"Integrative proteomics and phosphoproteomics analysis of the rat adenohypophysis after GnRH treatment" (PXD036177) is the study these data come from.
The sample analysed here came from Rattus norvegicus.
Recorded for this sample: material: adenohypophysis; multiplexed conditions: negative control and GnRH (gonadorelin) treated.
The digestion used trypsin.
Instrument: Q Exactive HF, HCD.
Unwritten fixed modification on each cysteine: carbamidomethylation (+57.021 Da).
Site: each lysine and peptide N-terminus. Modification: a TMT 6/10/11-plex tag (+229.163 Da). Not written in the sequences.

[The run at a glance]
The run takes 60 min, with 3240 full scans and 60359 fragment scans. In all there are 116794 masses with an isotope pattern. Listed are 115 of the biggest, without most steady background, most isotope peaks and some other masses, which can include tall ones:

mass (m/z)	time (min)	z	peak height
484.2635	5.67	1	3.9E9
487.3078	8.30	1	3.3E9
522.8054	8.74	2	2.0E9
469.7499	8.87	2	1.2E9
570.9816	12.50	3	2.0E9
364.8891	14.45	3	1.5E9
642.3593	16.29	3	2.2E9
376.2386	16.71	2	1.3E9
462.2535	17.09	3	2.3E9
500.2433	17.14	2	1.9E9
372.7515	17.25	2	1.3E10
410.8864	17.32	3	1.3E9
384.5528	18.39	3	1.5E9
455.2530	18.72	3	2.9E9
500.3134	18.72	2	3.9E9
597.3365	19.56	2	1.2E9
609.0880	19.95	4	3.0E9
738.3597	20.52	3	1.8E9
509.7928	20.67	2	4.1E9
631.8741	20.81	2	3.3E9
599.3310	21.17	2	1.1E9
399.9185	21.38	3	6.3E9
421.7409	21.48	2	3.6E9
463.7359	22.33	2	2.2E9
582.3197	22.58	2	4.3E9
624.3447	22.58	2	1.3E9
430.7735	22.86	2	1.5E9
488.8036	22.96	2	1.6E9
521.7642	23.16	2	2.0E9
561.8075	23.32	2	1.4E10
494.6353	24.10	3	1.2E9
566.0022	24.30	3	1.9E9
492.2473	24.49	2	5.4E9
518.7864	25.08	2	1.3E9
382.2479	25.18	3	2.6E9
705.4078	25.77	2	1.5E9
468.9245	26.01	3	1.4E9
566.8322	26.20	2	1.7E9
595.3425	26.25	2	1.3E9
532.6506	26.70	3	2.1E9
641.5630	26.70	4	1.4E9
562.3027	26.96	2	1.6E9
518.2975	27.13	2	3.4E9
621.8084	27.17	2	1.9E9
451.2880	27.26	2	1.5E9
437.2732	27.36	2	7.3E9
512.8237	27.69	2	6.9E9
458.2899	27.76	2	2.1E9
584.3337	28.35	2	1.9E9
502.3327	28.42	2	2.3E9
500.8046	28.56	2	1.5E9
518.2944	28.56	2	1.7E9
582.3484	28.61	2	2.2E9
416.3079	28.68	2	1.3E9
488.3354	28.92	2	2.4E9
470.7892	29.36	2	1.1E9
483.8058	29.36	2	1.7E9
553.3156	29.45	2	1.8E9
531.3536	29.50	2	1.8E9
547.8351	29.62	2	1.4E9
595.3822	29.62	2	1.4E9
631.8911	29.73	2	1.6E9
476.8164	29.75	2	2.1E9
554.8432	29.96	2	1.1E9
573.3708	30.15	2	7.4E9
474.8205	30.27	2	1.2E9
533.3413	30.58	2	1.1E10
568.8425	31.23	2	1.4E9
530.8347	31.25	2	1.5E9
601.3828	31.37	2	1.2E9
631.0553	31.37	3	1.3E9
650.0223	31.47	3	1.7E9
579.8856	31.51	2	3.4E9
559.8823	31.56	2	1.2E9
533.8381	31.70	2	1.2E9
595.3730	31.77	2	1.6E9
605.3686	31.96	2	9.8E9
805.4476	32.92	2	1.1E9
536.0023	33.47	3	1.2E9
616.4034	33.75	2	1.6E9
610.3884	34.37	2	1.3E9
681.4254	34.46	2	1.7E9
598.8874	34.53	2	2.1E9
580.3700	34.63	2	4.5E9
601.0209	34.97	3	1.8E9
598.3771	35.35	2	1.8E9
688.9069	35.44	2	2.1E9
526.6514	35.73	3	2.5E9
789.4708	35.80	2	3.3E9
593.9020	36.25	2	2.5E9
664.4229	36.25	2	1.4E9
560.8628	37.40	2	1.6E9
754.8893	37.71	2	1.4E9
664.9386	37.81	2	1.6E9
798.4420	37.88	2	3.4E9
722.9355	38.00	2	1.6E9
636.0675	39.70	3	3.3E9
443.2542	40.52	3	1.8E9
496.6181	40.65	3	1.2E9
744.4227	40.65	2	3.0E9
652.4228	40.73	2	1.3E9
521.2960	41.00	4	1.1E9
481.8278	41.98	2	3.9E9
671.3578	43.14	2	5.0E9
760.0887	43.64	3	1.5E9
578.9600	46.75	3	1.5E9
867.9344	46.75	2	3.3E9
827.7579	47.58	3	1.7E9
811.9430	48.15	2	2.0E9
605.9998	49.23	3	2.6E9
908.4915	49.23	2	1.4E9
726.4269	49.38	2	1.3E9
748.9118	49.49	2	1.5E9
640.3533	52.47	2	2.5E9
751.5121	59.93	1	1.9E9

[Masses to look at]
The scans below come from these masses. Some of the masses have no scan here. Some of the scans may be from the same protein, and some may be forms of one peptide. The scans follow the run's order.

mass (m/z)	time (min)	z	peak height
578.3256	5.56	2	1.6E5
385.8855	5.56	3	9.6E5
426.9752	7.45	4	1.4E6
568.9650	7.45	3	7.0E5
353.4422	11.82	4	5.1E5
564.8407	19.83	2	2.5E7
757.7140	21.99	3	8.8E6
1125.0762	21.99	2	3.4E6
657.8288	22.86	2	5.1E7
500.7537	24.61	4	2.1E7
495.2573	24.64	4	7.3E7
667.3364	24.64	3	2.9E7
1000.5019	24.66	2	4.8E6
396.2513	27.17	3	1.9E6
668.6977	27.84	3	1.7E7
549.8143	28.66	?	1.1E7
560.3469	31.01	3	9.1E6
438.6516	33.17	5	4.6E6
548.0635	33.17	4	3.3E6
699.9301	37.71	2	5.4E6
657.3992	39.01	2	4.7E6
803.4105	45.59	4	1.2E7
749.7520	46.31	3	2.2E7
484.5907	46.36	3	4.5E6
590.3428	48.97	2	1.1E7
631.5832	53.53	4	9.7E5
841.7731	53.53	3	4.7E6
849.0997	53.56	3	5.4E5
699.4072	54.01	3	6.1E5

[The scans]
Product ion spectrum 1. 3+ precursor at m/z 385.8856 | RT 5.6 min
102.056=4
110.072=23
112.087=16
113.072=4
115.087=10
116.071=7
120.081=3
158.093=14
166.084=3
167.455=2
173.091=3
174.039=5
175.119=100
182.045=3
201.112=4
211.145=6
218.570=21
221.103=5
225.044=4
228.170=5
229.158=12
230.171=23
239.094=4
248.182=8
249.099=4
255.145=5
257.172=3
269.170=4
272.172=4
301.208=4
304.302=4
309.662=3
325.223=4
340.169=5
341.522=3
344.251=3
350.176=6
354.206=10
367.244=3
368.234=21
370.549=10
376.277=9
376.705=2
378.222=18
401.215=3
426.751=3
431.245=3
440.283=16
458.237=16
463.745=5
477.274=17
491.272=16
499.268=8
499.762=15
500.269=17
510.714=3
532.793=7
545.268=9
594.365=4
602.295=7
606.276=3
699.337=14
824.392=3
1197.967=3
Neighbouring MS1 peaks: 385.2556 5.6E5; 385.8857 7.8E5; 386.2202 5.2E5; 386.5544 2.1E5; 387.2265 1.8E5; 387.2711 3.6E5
Annotated peaks: 175.119 = y(1) +R, 401.215 = y(3) +PE, 201.112 = y(3)++, 458.237 = y(4) +G, 545.268 = y(5) +S, 602.295 = y(6) +G, 699.337 = y(7) +P, 350.176 = y(7)++, 301.208 = b(1) +A, 229.158 = b(2)++ +R, 378.222 = b(6)++, 426.751 = b(7)++ +P, 491.272 = b(8)++ +E, 158.093 = y(1)-NH3, 440.283 = b(2)-NH3, 269.170 = b(3)-NH3++, 102.056 = immonium E, 112.087 = immonium R-NH3, 230.171 = cleaved tag
Proposed sequence: ARPGSGPER
Confidence in the match: 99%
Next best: none in contention
Protein: Diacylglycerol kinase theta (Dgkq, D3ZEY4)

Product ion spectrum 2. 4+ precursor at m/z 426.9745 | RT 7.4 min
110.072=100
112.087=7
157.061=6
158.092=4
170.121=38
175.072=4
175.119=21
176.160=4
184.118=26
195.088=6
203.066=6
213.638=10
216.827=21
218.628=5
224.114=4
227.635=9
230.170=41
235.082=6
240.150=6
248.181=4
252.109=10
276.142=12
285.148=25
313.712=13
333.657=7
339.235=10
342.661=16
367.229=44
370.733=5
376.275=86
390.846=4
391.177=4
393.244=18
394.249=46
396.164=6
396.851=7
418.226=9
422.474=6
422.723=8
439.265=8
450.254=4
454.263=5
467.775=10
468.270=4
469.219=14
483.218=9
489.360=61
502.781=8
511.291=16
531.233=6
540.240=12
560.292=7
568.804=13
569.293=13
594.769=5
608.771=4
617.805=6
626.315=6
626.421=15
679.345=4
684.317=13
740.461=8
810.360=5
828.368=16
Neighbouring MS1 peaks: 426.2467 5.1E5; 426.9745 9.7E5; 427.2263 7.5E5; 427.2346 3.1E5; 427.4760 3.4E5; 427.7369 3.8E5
Annotated peaks: 376.275 = y(1) +K, 489.360 = y(2) +L, 626.421 = y(3) +H, 313.712 = y(3)++, 740.461 = y(4) +N, 370.733 = y(4)++, 439.265 = y(5)++ +H, 467.775 = y(6)++ +G, 511.291 = y(7)++ +S, 568.804 = y(8)++ +D, 626.315 = y(9)++ +D, 367.229 = b(1) +H, 184.118 = b(1)++, 454.263 = b(2) +S, 227.635 = b(2)++, 569.293 = b(3) +D, 285.148 = b(3)++, 684.317 = b(4) +D, 342.661 = b(4)++, 828.368 = b(6) +SG, 483.218 = b(7)++ +H, 540.240 = b(8)++ +N, 608.771 = b(9)++ +H, 502.781 = y(7)-NH3++, 560.292 = y(8)-NH3++, 617.805 = y(9)-NH3++, 218.628 = b(2)-H2O++, 276.142 = b(3)-H2O++, 333.657 = b(4)-H2O++, 810.360 = b(6)-H2O, 531.233 = b(8)-H2O++, 339.235 = a(1), 422.474 = parent-H2O++++, 422.723 = parent-NH3++++, 175.072 = int. SD-CO, 195.088 = int. GH, 203.066 = int. SD, 224.114 = int. HN-CO, 252.109 = int. HN, 396.164 = int. SGHN, 110.072 = immonium H, 230.170 = cleaved tag
Proposed sequence: HSDDSGHNHLK
Confidence in the match: 90%
Next best: none in contention
Protein: Glycoprotein-N-acetylgalactosamine 3-beta-galactosyltransferase 1 (C1galt1, Q9JJ05)

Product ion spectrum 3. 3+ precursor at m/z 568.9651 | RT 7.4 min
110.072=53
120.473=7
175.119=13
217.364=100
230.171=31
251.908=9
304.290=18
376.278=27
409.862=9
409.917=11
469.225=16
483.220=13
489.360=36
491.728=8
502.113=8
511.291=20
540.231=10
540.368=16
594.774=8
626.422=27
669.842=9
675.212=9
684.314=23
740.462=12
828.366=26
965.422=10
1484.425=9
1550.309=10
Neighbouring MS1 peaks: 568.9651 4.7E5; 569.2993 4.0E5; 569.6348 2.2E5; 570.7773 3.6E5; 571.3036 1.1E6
Same neutral mass as scan 2, at another charge and at about the same time. The peaks in common include that scan's b(6), b(7)++, b(8)++, y(1), y(2), y(3), y(4) and y(7)++.
Annotated peaks: 376.278 = y(1) +K, 489.360 = y(2) +L, 626.422 = y(3) +H, 740.462 = y(4) +N, 511.291 = y(7)++ +SGH, 669.842 = y(10)++ +SDD, 684.314 = b(4), 828.366 = b(6) +SG, 965.422 = b(7) +H, 483.220 = b(7)++, 540.231 = b(8)++ +N, 110.072 = immonium H, 230.171 = cleaved tag
Proposed sequence: HSDDSGHNHLK
Confidence in the match: 99%
Next best: none in contention
Protein: Glycoprotein-N-acetylgalactosamine 3-beta-galactosyltransferase 1 (C1galt1, Q9JJ05)

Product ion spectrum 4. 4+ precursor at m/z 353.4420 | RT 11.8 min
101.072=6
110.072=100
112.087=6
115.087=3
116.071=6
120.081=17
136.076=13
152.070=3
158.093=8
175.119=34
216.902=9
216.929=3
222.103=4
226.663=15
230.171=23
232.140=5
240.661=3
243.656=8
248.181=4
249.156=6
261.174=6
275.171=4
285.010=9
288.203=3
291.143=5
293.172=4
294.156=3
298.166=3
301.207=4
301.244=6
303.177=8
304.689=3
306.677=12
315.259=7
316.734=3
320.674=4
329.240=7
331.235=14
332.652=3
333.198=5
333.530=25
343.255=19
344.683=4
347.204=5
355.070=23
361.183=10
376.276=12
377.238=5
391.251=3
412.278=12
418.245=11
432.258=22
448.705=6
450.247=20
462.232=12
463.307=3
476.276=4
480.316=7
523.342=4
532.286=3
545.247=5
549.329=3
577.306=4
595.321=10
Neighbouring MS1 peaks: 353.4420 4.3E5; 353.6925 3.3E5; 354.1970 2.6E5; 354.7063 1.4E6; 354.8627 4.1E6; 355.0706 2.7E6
Annotated peaks: 175.119 = y(1) +R, 361.183 = y(3) +GE, 462.232 = y(4) +T, 343.255 = b(1) +L, 480.316 = b(2) +H, 240.661 = b(2)++, 304.689 = b(3)++ +Q, 333.198 = b(4)++ +G, 158.093 = y(1)-NH3, 291.143 = y(5)-H2O++, 315.259 = a(1), 101.072 = immonium Q, 110.072 = immonium H, 112.087 = immonium R-NH3, 120.081 = immonium F, 230.171 = cleaved tag
Proposed sequence: LHQGFHTGER
Confidence in the match: 99%
Next best: none in contention
Protein: Zinc finger protein 667 (Znf667, Q5MYW4)

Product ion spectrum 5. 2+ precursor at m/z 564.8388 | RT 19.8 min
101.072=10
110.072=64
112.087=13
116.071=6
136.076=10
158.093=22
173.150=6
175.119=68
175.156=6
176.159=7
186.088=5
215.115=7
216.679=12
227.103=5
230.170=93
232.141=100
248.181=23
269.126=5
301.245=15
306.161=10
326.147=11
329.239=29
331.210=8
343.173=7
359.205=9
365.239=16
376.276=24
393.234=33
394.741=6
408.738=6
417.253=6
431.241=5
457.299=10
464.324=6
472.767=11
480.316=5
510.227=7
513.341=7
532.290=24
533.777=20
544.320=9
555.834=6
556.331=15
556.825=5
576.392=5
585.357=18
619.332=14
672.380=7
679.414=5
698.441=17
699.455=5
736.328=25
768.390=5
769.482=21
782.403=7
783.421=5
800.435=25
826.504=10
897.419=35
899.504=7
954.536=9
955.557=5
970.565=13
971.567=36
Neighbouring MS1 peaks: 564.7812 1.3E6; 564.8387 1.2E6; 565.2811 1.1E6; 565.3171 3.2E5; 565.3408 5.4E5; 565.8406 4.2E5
Annotated peaks: 175.119 = y(1) +R, 431.241 = y(4) +AGQ, 544.320 = y(5) +L, 672.380 = y(6) +Q, 800.435 = y(7) +Q, 329.239 = b(1) +V, 457.299 = b(2) +Q, 585.357 = b(3) +Q, 698.441 = b(4) +L, 769.482 = b(5) +A, 826.504 = b(6) +G, 158.093 = y(1)-NH3, 343.173 = y(3)-NH3, 783.421 = y(7)-NH3, 301.245 = a(1), 555.834 = parent-H2O++, 556.331 = parent-NH3++, 101.072 = immonium Q, 112.087 = immonium R-NH3, 230.170 = cleaved tag
Proposed sequence: VQQLAGQR
Confidence in the match: 99%
Next best: none in contention
Protein: UDP-N-acetylhexosamine pyrophosphorylase-like protein 1 (Uap1l1, B5DEH4)

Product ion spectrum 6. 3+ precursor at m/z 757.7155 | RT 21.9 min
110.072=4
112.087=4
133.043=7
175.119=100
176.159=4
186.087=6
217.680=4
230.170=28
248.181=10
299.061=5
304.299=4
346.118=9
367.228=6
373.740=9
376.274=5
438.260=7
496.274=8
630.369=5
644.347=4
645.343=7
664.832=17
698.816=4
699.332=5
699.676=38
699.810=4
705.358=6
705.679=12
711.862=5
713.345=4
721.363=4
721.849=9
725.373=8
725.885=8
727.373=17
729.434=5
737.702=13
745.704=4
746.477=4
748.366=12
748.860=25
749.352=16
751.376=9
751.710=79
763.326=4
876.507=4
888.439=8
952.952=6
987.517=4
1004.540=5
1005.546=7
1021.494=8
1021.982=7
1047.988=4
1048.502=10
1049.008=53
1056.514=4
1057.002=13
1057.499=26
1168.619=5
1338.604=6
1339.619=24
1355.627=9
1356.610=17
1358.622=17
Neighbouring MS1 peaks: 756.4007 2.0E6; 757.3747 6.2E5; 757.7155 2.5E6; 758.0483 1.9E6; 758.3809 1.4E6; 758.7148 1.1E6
Annotated peaks: none made
Proposed sequence: unassigned

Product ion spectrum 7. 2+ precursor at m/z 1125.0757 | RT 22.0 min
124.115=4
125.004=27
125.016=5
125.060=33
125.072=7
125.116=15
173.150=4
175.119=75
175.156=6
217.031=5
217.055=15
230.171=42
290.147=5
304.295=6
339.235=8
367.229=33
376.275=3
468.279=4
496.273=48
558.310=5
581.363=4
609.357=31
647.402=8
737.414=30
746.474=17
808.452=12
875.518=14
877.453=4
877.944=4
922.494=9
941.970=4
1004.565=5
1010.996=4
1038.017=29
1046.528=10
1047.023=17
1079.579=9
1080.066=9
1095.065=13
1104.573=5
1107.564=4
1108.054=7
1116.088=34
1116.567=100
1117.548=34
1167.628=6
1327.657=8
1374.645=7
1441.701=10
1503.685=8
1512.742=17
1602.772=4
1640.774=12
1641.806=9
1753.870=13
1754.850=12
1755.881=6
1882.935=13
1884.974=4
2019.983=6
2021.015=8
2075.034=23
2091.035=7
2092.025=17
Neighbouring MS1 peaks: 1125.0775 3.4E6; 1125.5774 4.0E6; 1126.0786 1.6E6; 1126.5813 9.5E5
Annotated peaks: 175.119 = y(1) +R, 290.147 = y(2) +D, 647.402 = y(3) +K, 746.474 = y(4) +V, 875.518 = y(5) +E, 1004.565 = y(6) +E, 1167.628 = y(7) +Y, 1327.657 = y(8) +C, 1441.701 = y(9) +N, 1512.742 = y(10) +A, 1640.774 = y(11) +Q, 1753.870 = y(12) +L, 877.453 = y(12)++, 1882.935 = y(13) +E, 941.970 = y(13)++, 367.229 = b(1) +H, 496.273 = b(2) +E, 609.357 = b(3) +L, 737.414 = b(4) +Q, 808.452 = b(5) +A, 922.494 = b(6) +N, 1374.645 = b(9) +CYE, 1503.685 = b(10) +E, 1602.772 = b(11) +V, 2075.034 = b(13) +KD, 1038.017 = b(13)++, 339.235 = a(1), 468.279 = a(2), 581.363 = a(3), 1116.088 = parent-H2O++, 1116.567 = parent-NH3++, 230.171 = cleaved tag
Proposed sequence: HELQANCYEEVKDR
Confidence in the match: 99%
Next best: none in contention
Protein: Cofilin-1 (Cfl1, P45592)

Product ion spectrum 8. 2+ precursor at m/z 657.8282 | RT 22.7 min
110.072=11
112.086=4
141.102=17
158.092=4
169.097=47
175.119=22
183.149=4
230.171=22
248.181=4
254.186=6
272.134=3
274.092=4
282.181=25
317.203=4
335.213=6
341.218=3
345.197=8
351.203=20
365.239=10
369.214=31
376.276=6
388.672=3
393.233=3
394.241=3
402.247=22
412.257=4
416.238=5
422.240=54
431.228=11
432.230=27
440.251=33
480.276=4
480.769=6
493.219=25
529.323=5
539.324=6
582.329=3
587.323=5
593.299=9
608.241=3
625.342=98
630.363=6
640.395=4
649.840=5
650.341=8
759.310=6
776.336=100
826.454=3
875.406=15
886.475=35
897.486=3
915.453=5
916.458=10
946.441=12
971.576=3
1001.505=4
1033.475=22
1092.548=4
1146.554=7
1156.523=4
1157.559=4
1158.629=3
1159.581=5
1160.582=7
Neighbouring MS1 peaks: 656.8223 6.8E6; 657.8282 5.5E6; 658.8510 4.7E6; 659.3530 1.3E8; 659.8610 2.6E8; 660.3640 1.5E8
Annotated peaks: none made
Proposed sequence: unknown

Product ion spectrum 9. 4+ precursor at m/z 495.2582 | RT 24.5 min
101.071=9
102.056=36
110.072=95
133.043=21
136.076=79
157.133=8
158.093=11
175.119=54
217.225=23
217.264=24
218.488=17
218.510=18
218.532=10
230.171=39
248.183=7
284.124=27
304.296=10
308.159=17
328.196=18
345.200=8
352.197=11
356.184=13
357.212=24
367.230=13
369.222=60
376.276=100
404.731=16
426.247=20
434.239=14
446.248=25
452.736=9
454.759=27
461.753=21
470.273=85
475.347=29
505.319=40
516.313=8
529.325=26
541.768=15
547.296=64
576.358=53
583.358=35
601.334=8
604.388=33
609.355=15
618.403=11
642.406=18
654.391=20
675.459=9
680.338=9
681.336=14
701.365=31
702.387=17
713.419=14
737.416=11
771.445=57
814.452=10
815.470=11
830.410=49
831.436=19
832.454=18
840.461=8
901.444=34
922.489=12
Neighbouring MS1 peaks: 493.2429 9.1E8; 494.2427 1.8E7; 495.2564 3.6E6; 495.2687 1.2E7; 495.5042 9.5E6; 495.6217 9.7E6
Against scan 7, this peptide measures about 271.13 Da lighter. Shared peaks include scan 7's b(1), b(3), b(4) and b(6). Shifted by that mass: scan 7's y(3) to 376.276 (y(1) here), y(4) to 475.347 (y(2) here), y(5) to 604.388 (y(3) here).
Annotated peaks: 376.276 = y(1) +K, 475.347 = y(2) +V, 604.388 = y(3) +E, 367.230 = b(1) +H, 609.355 = b(3) +EL, 737.416 = b(4) +Q, 404.731 = b(5)++ +A, 922.489 = b(6) +N, 461.753 = b(6)++, 541.768 = b(7)++ +C, 101.071 = immonium Q, 102.056 = immonium E, 110.072 = immonium H, 133.043 = immonium C(cam), 136.076 = immonium Y, 230.171 = cleaved tag
Proposed sequence: HELQANCYEEVK
Confidence in the match: 99%
Next best: none in contention
Protein: Cofilin-1 (Cfl1, P45592)

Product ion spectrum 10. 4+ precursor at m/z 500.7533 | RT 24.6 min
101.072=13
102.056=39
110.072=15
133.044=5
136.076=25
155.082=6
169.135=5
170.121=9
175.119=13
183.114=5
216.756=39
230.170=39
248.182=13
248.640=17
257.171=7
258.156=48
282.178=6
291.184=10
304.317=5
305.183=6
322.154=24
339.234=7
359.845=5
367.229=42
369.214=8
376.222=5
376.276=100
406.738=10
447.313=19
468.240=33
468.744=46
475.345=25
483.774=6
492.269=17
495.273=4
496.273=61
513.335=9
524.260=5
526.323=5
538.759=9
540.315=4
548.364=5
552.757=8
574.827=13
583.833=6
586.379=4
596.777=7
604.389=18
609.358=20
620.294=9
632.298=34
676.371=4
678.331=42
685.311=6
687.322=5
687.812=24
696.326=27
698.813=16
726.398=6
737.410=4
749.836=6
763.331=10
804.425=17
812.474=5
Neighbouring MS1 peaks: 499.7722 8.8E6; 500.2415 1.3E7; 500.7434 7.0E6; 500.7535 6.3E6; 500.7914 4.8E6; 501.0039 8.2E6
Relative to scan 9, this peptide measures about 21.98 Da heavier. The peaks in common include that scan's b(1), b(3), b(4), y(1), y(2) and y(3).
Annotated peaks: 376.276 = y(1) +K, 475.345 = y(2) +V, 604.389 = y(3) +E, 596.777 = y(7)++, 632.298 = y(8)++ +A, 696.326 = y(9)++ +Q, 367.229 = b(1) +H, 496.273 = b(2) +E, 248.640 = b(2)++, 609.358 = b(3) +L, 305.183 = b(3)++, 737.410 = b(4) +Q, 369.214 = b(4)++, 698.813 = b(9)++, 763.331 = b(10)++ +E, 586.379 = y(3)-H2O, 687.322 = y(9)-H2O++, 687.812 = y(9)-NH3++, 339.234 = a(1), 101.072 = immonium Q, 102.056 = immonium E, 110.072 = immonium H, 133.044 = immonium C(cam), 136.076 = immonium Y, 230.170 = cleaved tag
Proposed sequence: HELQANCYEEVK + a sodium ion in place of a proton (+21.982 Da) (site open)
Confidence in the match: 90%
Next best: none in contention
Protein: Cofilin-1 (Cfl1, P45592)

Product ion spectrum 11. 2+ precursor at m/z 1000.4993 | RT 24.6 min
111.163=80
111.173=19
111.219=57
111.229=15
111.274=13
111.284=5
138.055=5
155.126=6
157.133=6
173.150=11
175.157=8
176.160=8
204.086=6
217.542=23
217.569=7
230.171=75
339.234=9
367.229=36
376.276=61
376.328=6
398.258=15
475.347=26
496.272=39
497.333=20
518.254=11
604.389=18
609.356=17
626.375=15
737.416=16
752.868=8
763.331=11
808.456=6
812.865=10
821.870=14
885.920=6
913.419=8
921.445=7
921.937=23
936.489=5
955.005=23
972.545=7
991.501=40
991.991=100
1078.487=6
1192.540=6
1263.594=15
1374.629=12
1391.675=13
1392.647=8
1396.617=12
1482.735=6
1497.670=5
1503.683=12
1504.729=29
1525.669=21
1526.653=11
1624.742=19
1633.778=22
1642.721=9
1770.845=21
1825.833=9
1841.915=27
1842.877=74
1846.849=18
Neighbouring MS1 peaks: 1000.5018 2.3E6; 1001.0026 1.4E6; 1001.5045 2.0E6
Same neutral mass as scan 10, at another charge and at about the same time. Recurring here: scan 10's b(1), b(2), b(3), b(4), b(10)++, y(1), y(2) and y(3).
Annotated peaks: 376.276 = y(1) +K, 475.347 = y(2) +V, 604.389 = y(3) +E, 1192.540 = y(7), 1263.594 = y(8) +A, 1504.729 = y(10) +LQ, 752.868 = y(10)++, 1633.778 = y(11) +E, 367.229 = b(1) +H, 496.272 = b(2) +E, 609.356 = b(3) +L, 737.416 = b(4) +Q, 808.456 = b(5) +A, 1396.617 = b(9), 1525.669 = b(10) +E, 763.331 = b(10)++, 1624.742 = b(11) +V, 812.865 = b(11)++, 1374.629 = y(9)-NH3, 339.234 = a(1), 1497.670 = a(10), 991.501 = parent-H2O++, 991.991 = parent-NH3++, 230.171 = cleaved tag
Proposed sequence: HELQANCYEEVK and a sodium ion in place of a proton (+21.982 Da), position not fixed by the fragments
Confidence in the match: 90%
Next best: none in contention
Protein: Cofilin-1 (Cfl1, P45592)

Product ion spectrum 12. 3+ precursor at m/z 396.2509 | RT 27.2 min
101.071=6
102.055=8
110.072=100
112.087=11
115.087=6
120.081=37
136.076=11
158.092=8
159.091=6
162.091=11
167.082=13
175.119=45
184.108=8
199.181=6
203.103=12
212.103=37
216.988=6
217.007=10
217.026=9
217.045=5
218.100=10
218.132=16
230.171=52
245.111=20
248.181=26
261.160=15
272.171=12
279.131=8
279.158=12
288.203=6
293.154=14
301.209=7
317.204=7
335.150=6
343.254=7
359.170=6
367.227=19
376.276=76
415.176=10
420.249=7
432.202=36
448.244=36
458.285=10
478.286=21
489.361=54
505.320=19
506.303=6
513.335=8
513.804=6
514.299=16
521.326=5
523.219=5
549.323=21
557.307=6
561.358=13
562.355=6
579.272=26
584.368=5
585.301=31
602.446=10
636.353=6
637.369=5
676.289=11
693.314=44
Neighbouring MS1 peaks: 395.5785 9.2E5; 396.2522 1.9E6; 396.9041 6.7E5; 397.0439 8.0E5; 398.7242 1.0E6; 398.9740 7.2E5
Annotated peaks: none made
Proposed sequence: no peptide assigned

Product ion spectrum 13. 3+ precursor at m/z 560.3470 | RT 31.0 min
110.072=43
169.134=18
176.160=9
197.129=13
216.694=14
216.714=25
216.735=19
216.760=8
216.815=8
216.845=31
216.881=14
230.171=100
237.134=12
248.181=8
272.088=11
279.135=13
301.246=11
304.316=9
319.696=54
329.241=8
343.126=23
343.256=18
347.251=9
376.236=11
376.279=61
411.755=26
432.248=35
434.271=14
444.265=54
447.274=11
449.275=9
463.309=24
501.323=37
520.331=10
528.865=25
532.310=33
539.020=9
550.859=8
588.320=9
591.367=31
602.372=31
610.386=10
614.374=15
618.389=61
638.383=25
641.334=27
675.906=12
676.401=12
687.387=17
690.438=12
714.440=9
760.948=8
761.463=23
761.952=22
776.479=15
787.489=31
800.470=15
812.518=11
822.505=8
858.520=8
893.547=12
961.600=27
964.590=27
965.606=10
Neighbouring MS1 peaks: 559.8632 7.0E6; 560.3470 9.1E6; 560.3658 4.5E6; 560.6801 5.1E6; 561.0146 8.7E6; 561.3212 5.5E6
Annotated peaks: 376.279 = y(1) +K, 602.372 = y(3) +PE, 812.518 = y(5) +PI, 618.389 = y(9)++, 675.906 = y(10)++ +N(+0.98), 329.241 = b(1) +V, 444.265 = b(2) +N(+0.98), 614.374 = b(4) +AV, 434.271 = b(6)++ +PR, 964.590 = b(7) +P, 301.246 = a(1), 230.171 = cleaved tag
Proposed sequence: VN(+0.98)AVPRPIPEK
Confidence in the match: 99%
Next best: none in contention
Protein: Transmembrane 9 superfamily member (Tm9sf3, D3ZUD8)

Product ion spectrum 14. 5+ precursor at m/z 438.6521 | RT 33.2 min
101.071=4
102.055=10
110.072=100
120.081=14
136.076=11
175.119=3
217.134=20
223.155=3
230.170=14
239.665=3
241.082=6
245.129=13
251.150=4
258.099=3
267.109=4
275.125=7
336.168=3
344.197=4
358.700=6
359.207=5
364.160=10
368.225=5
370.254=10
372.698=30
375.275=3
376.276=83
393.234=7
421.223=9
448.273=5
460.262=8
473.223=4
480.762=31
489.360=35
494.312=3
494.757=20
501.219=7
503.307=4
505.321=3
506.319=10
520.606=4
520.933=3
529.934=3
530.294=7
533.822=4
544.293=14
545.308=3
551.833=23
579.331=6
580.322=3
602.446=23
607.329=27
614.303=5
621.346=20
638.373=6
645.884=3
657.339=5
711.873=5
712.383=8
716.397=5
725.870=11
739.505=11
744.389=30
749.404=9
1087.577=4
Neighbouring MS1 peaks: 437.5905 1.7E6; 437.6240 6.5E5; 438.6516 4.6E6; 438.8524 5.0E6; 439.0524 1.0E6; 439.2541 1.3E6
Annotated peaks: 376.276 = y(1) +K, 489.360 = y(2) +I, 602.446 = y(3) +L, 739.505 = y(4) +H, 370.254 = y(4)++, 503.307 = y(6)++ +EH, 551.833 = y(7)++ +P, 368.225 = y(7)+++, 460.262 = b(2) +ET, 607.329 = b(3) +F, 744.389 = b(4) +H, 372.698 = b(4)++, 421.223 = b(5)++ +P, 494.757 = b(6)++ +F, 1087.577 = b(7) +V, 544.293 = b(7)++, 657.339 = b(9)++ +PE, 725.870 = b(10)++ +H, 529.934 = b(11)+++ +H, 579.331 = a(3), 716.397 = a(4), 217.134 = int. PF-CO, 223.155 = int. HL-CO, 245.129 = int. PF, 251.150 = int. HL, 267.109 = int. EH, 275.125 = int. HH, 344.197 = int. PFV, 364.160 = int. PEH, 501.219 = int. PEHH, 614.303 = int. PEHHL, 102.055 = immonium E, 110.072 = immonium H, 120.081 = immonium F, 230.170 = cleaved tag
Proposed sequence: ETFHPFVPEHHLIK
Confidence in the match: 99%
Next best: none in contention
Protein: Glycoprotein-N-acetylgalactosamine 3-beta-galactosyltransferase 1 (C1galt1, Q9JJ05)

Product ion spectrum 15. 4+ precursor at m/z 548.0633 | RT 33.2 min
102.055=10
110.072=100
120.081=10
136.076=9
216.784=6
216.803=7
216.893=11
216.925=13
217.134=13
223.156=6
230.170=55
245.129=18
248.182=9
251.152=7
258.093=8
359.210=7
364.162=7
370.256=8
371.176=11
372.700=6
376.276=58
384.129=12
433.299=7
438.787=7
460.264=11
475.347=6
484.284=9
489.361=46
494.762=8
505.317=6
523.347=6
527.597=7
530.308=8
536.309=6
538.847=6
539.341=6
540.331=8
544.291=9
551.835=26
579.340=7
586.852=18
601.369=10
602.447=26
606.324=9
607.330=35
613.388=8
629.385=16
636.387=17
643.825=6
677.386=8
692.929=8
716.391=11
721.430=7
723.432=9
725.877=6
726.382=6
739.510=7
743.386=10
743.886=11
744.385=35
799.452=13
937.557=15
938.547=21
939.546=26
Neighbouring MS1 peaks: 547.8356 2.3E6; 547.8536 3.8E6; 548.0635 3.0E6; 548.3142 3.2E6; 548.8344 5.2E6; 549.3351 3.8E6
The same neutral mass as scan 14, at another charge and at about the same time. Shared peaks include that scan's b(7)++, b(10)++, y(1), y(2), y(3), y(4), y(4)++ and y(7)++.
Annotated peaks: 376.276 = y(1) +K, 489.361 = y(2) +I, 602.447 = y(3) +L, 739.510 = y(4) +H, 370.256 = y(4)++, 438.787 = y(5)++ +H, 551.835 = y(7)++ +PE, 601.369 = y(8)++ +V, 723.432 = y(10)++ +PF, 359.210 = b(1) +E, 460.264 = b(2) +T, 607.330 = b(3) +F, 744.385 = b(4) +H, 372.700 = b(4)++, 494.762 = b(6)++ +PF, 544.291 = b(7)++ +V, 725.877 = b(10)++ +PEH, 726.382 = b(4)-H2O, 579.340 = a(3), 217.134 = int. PF-CO, 223.156 = int. HL-CO, 245.129 = int. PF, 251.152 = int. HL, 364.162 = int. PEH, 102.055 = immonium E, 110.072 = immonium H, 120.081 = immonium F, 230.170 = cleaved tag
Proposed sequence: ETFHPFVPEHHLIK
Confidence in the match: 99%
Next best: none in contention
Protein: Glycoprotein-N-acetylgalactosamine 3-beta-galactosyltransferase 1 (C1galt1, Q9JJ05)

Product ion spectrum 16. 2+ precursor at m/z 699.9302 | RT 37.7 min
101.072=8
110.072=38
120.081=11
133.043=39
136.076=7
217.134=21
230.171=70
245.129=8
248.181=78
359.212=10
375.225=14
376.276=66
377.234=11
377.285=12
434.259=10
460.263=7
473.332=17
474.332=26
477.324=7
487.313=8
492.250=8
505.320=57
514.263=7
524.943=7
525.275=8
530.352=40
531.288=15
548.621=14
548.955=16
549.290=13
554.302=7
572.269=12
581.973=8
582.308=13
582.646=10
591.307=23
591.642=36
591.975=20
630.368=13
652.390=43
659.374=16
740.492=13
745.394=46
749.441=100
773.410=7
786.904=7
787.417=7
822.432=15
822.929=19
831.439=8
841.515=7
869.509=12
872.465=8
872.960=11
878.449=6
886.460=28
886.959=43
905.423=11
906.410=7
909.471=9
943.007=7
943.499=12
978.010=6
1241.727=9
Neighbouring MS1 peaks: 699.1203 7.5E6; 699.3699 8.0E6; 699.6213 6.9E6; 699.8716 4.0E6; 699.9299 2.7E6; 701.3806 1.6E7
Annotated peaks: 376.276 = y(1) +K, 530.352 = y(3) +PG, 740.492 = y(5) +PI, 377.234 = b(1) +F, 434.259 = b(2) +G, 659.374 = b(4) +PQ, 869.509 = b(6) +PI, 841.515 = a(6), 101.072 = immonium Q, 120.081 = immonium F, 230.171 = cleaved tag
Proposed sequence: FGPQPIPGK
Confidence in the match: 90%
Next best: none in contention
Protein: non-specific serine/threonine protein kinase (Nek1, D3ZB99)

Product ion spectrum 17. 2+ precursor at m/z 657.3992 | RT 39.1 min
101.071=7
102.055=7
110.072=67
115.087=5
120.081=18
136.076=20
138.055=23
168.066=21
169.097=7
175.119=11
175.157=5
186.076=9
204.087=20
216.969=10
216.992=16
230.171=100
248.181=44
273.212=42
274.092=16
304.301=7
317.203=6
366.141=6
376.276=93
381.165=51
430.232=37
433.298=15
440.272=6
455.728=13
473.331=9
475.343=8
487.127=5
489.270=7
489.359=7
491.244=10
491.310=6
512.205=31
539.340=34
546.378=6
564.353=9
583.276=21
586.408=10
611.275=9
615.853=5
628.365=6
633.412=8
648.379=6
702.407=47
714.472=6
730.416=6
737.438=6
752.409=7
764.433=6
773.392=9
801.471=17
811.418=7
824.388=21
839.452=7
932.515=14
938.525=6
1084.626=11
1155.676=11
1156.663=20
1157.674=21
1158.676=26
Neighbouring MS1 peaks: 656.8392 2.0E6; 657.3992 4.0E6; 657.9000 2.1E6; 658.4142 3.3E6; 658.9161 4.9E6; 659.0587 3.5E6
Annotated peaks: none made
Proposed sequence: not identified

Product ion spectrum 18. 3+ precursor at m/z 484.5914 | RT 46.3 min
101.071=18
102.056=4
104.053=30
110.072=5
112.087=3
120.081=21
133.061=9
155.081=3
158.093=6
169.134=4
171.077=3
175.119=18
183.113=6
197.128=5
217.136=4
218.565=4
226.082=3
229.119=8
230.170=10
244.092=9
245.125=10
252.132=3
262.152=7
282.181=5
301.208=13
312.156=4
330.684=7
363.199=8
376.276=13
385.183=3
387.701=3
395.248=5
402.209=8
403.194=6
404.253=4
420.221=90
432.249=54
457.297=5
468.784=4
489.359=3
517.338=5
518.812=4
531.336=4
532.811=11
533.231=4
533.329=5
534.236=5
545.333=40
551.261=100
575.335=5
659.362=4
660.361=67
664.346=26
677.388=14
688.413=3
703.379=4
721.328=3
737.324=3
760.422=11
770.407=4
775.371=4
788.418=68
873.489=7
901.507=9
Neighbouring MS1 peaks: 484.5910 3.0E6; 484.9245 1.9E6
Annotated peaks: 175.119 = y(1) +R, 262.152 = y(2) +S, 363.199 = y(3) +T, 420.221 = y(4) +G, 551.261 = y(5) +M, 664.346 = y(6) +L, 301.208 = b(1) +A, 432.249 = b(2) +M, 545.333 = b(3) +L, 660.361 = b(4) +D, 788.418 = b(5) +Q, 901.507 = b(6) +L, 158.093 = y(1)-NH3, 245.125 = y(2)-NH3, 402.209 = y(4)-H2O, 403.194 = y(4)-NH3, 534.236 = y(5)-NH3, 775.371 = y(7)-NH3, 387.701 = y(7)-H2O++, 770.407 = b(5)-H2O, 404.253 = a(2), 517.338 = a(3), 760.422 = a(5), 229.119 = int. LD, 244.092 = int. DQ, 101.071 = immonium Q, 104.053 = immonium M, 112.087 = immonium R-NH3, 230.170 = cleaved tag
Proposed sequence: AMLDQLMGTSR
Confidence in the match: 99%
Next best: none in contention
Protein: RNA-binding protein Luc7-like (Luc7l2, B2RYP6)

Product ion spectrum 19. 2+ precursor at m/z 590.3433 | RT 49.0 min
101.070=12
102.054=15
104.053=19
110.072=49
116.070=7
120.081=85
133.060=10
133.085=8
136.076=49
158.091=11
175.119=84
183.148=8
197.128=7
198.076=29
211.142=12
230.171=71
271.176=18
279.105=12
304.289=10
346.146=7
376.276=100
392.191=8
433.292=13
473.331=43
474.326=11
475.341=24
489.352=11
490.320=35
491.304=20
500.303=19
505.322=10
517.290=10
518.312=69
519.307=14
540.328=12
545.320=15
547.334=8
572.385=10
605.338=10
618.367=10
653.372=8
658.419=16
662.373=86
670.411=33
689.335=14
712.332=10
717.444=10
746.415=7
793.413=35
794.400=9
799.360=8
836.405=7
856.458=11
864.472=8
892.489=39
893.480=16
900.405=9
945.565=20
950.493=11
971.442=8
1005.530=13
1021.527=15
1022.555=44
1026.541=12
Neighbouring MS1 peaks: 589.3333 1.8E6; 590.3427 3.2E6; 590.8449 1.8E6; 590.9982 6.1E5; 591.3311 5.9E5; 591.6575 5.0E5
Annotated peaks: 175.119 = y(1) +R, 518.312 = y(4) +MVI, 746.415 = y(6) +LD, 893.480 = y(7) +F, 547.334 = b(3) +GFL, 662.373 = b(4) +D, 793.413 = b(5) +M, 892.489 = b(6) +V, 158.091 = y(1)-NH3, 271.176 = y(2)-NH3, 500.303 = y(4)-H2O, 346.146 = int. DMV, 104.053 = immonium M, 120.081 = immonium F, 230.171 = cleaved tag
Proposed sequence: GFLDMVIR
Confidence in the match: 99%
Next best: none in contention
Protein: UDP-N-acetylhexosamine pyrophosphorylase-like protein 1 (Uap1l1, B5DEH4)

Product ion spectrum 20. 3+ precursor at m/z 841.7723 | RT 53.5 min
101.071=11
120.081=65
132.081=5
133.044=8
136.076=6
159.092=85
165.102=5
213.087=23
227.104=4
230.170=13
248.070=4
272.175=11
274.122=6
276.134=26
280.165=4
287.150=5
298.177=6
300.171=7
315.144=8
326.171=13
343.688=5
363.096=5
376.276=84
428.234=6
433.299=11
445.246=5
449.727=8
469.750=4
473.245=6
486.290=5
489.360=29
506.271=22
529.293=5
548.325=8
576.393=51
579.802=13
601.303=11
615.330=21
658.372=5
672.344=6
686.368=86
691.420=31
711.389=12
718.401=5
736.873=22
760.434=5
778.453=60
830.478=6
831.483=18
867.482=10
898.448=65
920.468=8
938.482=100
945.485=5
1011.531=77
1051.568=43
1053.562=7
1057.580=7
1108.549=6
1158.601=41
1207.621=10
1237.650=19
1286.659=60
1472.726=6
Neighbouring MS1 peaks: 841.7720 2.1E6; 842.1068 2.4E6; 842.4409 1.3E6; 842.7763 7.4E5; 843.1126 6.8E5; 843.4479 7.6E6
Annotated peaks: 376.276 = y(1) +K, 489.360 = y(2) +L, 576.393 = y(3) +S, 691.420 = y(4) +D, 778.453 = y(5) +S, 938.482 = y(6) +C, 469.750 = y(6)++, 1051.568 = y(7) +L, 1237.650 = y(8) +W, 486.290 = b(2) +QQ, 615.330 = b(3) +E, 686.368 = b(4) +A, 898.448 = b(6) +PD, 1011.531 = b(7) +L, 1158.601 = b(8) +F, 1286.659 = b(9) +Q, 760.434 = y(5)-H2O, 920.468 = y(6)-H2O, 658.372 = a(4), 213.087 = int. PD, 248.070 = int. CS, 272.175 = int. WL-CO, 274.122 = int. LC, 276.134 = int. FQ, 287.150 = int. QW-CO, 300.171 = int. WL, 315.144 = int. QW, 326.171 = int. PDL, 363.096 = int. CSD, 601.303 = int. PDLFQ, 101.071 = immonium Q, 120.081 = immonium F, 133.044 = immonium C(cam), 159.092 = immonium W, 230.170 = cleaved tag
Proposed sequence: QQEAPDLFQWLCSDSLK
Confidence in the match: 99%
Next best: none in contention
Protein: Protein disulfide isomerase Creld1 (Creld1, Q4V7F2)

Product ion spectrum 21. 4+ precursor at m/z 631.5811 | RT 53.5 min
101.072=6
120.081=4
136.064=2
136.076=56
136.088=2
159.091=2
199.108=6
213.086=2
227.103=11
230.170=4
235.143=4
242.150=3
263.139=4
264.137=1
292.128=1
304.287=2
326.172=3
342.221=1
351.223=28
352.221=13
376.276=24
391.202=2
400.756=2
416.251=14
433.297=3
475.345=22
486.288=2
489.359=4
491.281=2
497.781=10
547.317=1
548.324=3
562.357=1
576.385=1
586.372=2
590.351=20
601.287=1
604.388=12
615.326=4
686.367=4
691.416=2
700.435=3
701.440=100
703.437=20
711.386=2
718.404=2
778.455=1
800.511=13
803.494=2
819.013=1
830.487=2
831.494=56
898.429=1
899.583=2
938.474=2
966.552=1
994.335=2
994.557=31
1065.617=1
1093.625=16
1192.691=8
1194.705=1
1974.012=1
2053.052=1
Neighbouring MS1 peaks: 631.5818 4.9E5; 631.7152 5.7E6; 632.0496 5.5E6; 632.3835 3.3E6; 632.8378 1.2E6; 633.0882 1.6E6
Same neutral mass as scan 20, in a different charge state and at about the same time. The peaks in common include that scan's b(4), b(6), y(1), y(2), y(3), y(4), y(5) and y(6).
Annotated peaks: 376.276 = y(1) +K, 489.359 = y(2) +L, 576.385 = y(3) +S, 691.416 = y(4) +D, 778.455 = y(5) +S, 938.474 = y(6) +C, 486.288 = b(2) +QQ, 615.326 = b(3) +E, 686.367 = b(4) +A, 898.429 = b(6) +PD, 101.072 = immonium Q, 120.081 = immonium F, 159.091 = immonium W, 230.170 = cleaved tag
Proposed sequence: QQEAPDLFQWLCSDSLK
Confidence in the match: 90%
Next best: none in contention
Protein: Protein disulfide isomerase Creld1 (Creld1, Q4V7F2)
Probably mixed in: FNVLQYVVPEVK [z=3] - 475.345 = y(2), 491.281 = b(2), 590.351 = b(3), 604.388 = y(3), 701.440 = y(4), 703.437 = b(4), 800.511 = y(5), 831.494 = b(5), 994.557 = b(6), 1093.625 = b(7), 1192.691 = b(8)

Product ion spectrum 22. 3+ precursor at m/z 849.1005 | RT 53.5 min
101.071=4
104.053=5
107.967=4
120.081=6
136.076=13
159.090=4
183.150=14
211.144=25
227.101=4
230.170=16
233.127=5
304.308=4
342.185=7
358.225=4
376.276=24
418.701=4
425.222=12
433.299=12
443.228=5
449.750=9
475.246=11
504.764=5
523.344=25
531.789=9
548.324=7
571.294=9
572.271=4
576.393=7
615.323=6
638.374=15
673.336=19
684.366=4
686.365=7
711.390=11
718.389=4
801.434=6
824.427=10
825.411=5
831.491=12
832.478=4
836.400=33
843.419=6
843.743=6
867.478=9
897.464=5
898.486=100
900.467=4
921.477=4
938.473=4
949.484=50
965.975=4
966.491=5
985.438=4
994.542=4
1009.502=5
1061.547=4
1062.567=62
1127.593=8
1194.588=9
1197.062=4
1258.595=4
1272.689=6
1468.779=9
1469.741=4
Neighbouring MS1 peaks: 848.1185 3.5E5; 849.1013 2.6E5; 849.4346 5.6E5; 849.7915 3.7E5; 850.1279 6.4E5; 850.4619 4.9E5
Annotated peaks: none made
Proposed sequence: unassigned

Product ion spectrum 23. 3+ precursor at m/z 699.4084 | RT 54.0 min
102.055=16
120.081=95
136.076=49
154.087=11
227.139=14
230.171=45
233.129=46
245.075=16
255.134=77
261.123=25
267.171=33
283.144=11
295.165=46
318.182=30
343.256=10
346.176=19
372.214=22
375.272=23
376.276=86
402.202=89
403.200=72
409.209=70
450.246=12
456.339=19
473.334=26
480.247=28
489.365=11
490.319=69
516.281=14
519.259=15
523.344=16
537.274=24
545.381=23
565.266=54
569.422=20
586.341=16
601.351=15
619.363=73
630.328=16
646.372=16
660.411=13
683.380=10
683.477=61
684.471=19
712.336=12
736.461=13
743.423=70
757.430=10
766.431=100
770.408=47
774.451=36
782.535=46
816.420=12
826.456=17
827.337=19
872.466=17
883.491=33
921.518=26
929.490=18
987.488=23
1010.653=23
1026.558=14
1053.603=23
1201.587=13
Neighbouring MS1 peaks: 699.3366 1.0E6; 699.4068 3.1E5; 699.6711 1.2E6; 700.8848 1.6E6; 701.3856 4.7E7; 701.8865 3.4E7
Annotated peaks: 450.246 = y(3) +FQR, 646.372 = y(5) +PV, 743.423 = y(6) +P, 372.214 = y(6)++, 872.466 = y(7) +E, 987.488 = y(8) +D, 1201.587 = y(10) +DV, 343.256 = b(1) +I, 456.339 = b(2) +I, 569.422 = b(3) +I, 782.535 = b(5) +NV, 1010.653 = b(7) +LD, 102.055 = immonium E, 120.081 = immonium F, 230.171 = cleaved tag
Proposed sequence: IIINVLDVDEPPVFQR
Confidence in the match: 99%
Next best: none in contention
Protein: Cadherin-5 (Cdh5, F1M7E5)

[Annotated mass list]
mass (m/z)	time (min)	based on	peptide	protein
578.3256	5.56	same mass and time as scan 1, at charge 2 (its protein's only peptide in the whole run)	ARPGSGPER	Dgkq (rests on one peptide)
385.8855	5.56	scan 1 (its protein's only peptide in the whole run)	ARPGSGPER	Dgkq (rests on one peptide)
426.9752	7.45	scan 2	HSDDSGHNHLK	C1galt1
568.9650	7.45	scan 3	HSDDSGHNHLK	C1galt1
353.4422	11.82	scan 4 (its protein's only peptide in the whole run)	LHQGFHTGER	Znf667 (rests on one peptide)
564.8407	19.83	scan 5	VQQLAGQR	Uap1l1
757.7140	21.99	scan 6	unassigned	-
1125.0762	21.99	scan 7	HELQANCYEEVKDR	Cfl1
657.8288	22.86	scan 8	unassigned	-
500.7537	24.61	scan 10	HELQANCYEEVK plus a sodium ion in place of a proton (+21.982 Da), site not determined	Cfl1
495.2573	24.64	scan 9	HELQANCYEEVK	Cfl1
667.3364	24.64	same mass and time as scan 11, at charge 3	HELQANCYEEVK, carrying a sodium ion in place of a proton (+21.982 Da) at an undetermined site	Cfl1
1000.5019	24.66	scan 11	HELQANCYEEVK, carrying a sodium ion in place of a proton (+21.982 Da) at an undetermined site	Cfl1
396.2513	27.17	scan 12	unassigned	-
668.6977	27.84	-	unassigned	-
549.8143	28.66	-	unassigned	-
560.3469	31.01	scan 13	VN(+0.98)AVPRPIPEK	Tm9sf3
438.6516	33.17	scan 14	ETFHPFVPEHHLIK	C1galt1
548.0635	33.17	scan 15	ETFHPFVPEHHLIK	C1galt1
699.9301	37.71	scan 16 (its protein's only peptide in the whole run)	FGPQPIPGK	Nek1 (rests on one peptide)
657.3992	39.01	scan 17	unassigned	-
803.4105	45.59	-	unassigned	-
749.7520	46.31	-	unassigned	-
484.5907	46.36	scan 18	AMLDQLMGTSR	Luc7l2
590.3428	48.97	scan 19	GFLDMVIR	Uap1l1
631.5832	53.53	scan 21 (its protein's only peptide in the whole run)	QQEAPDLFQWLCSDSLK	Creld1 (rests on one peptide)
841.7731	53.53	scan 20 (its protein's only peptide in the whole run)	QQEAPDLFQWLCSDSLK	Creld1 (rests on one peptide)
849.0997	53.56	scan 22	unassigned	-
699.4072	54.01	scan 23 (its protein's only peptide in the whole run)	IIINVLDVDEPPVFQR	Cdh5 (rests on one peptide)

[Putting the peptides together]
- Scans 2, 3, 14 and 15: 2 peptides of Glycoprotein-N-acetylgalactosamine 3-beta-galactosyltransferase 1 (C1galt1, Q9JJ05). These scans cover residues 50-60 and 264-277 of its 363 residues.
- Scans 5 and 19: 2 peptides of UDP-N-acetylhexosamine pyrophosphorylase-like protein 1 (Uap1l1, B5DEH4). These scans cover residues 149-156 and 339-346 of its 507 residues.
- Scans 7, 9, 10 and 11: 2 peptides of Cofilin-1 (Cfl1, P45592). These scans cover residues 133-146 of its 166 residues.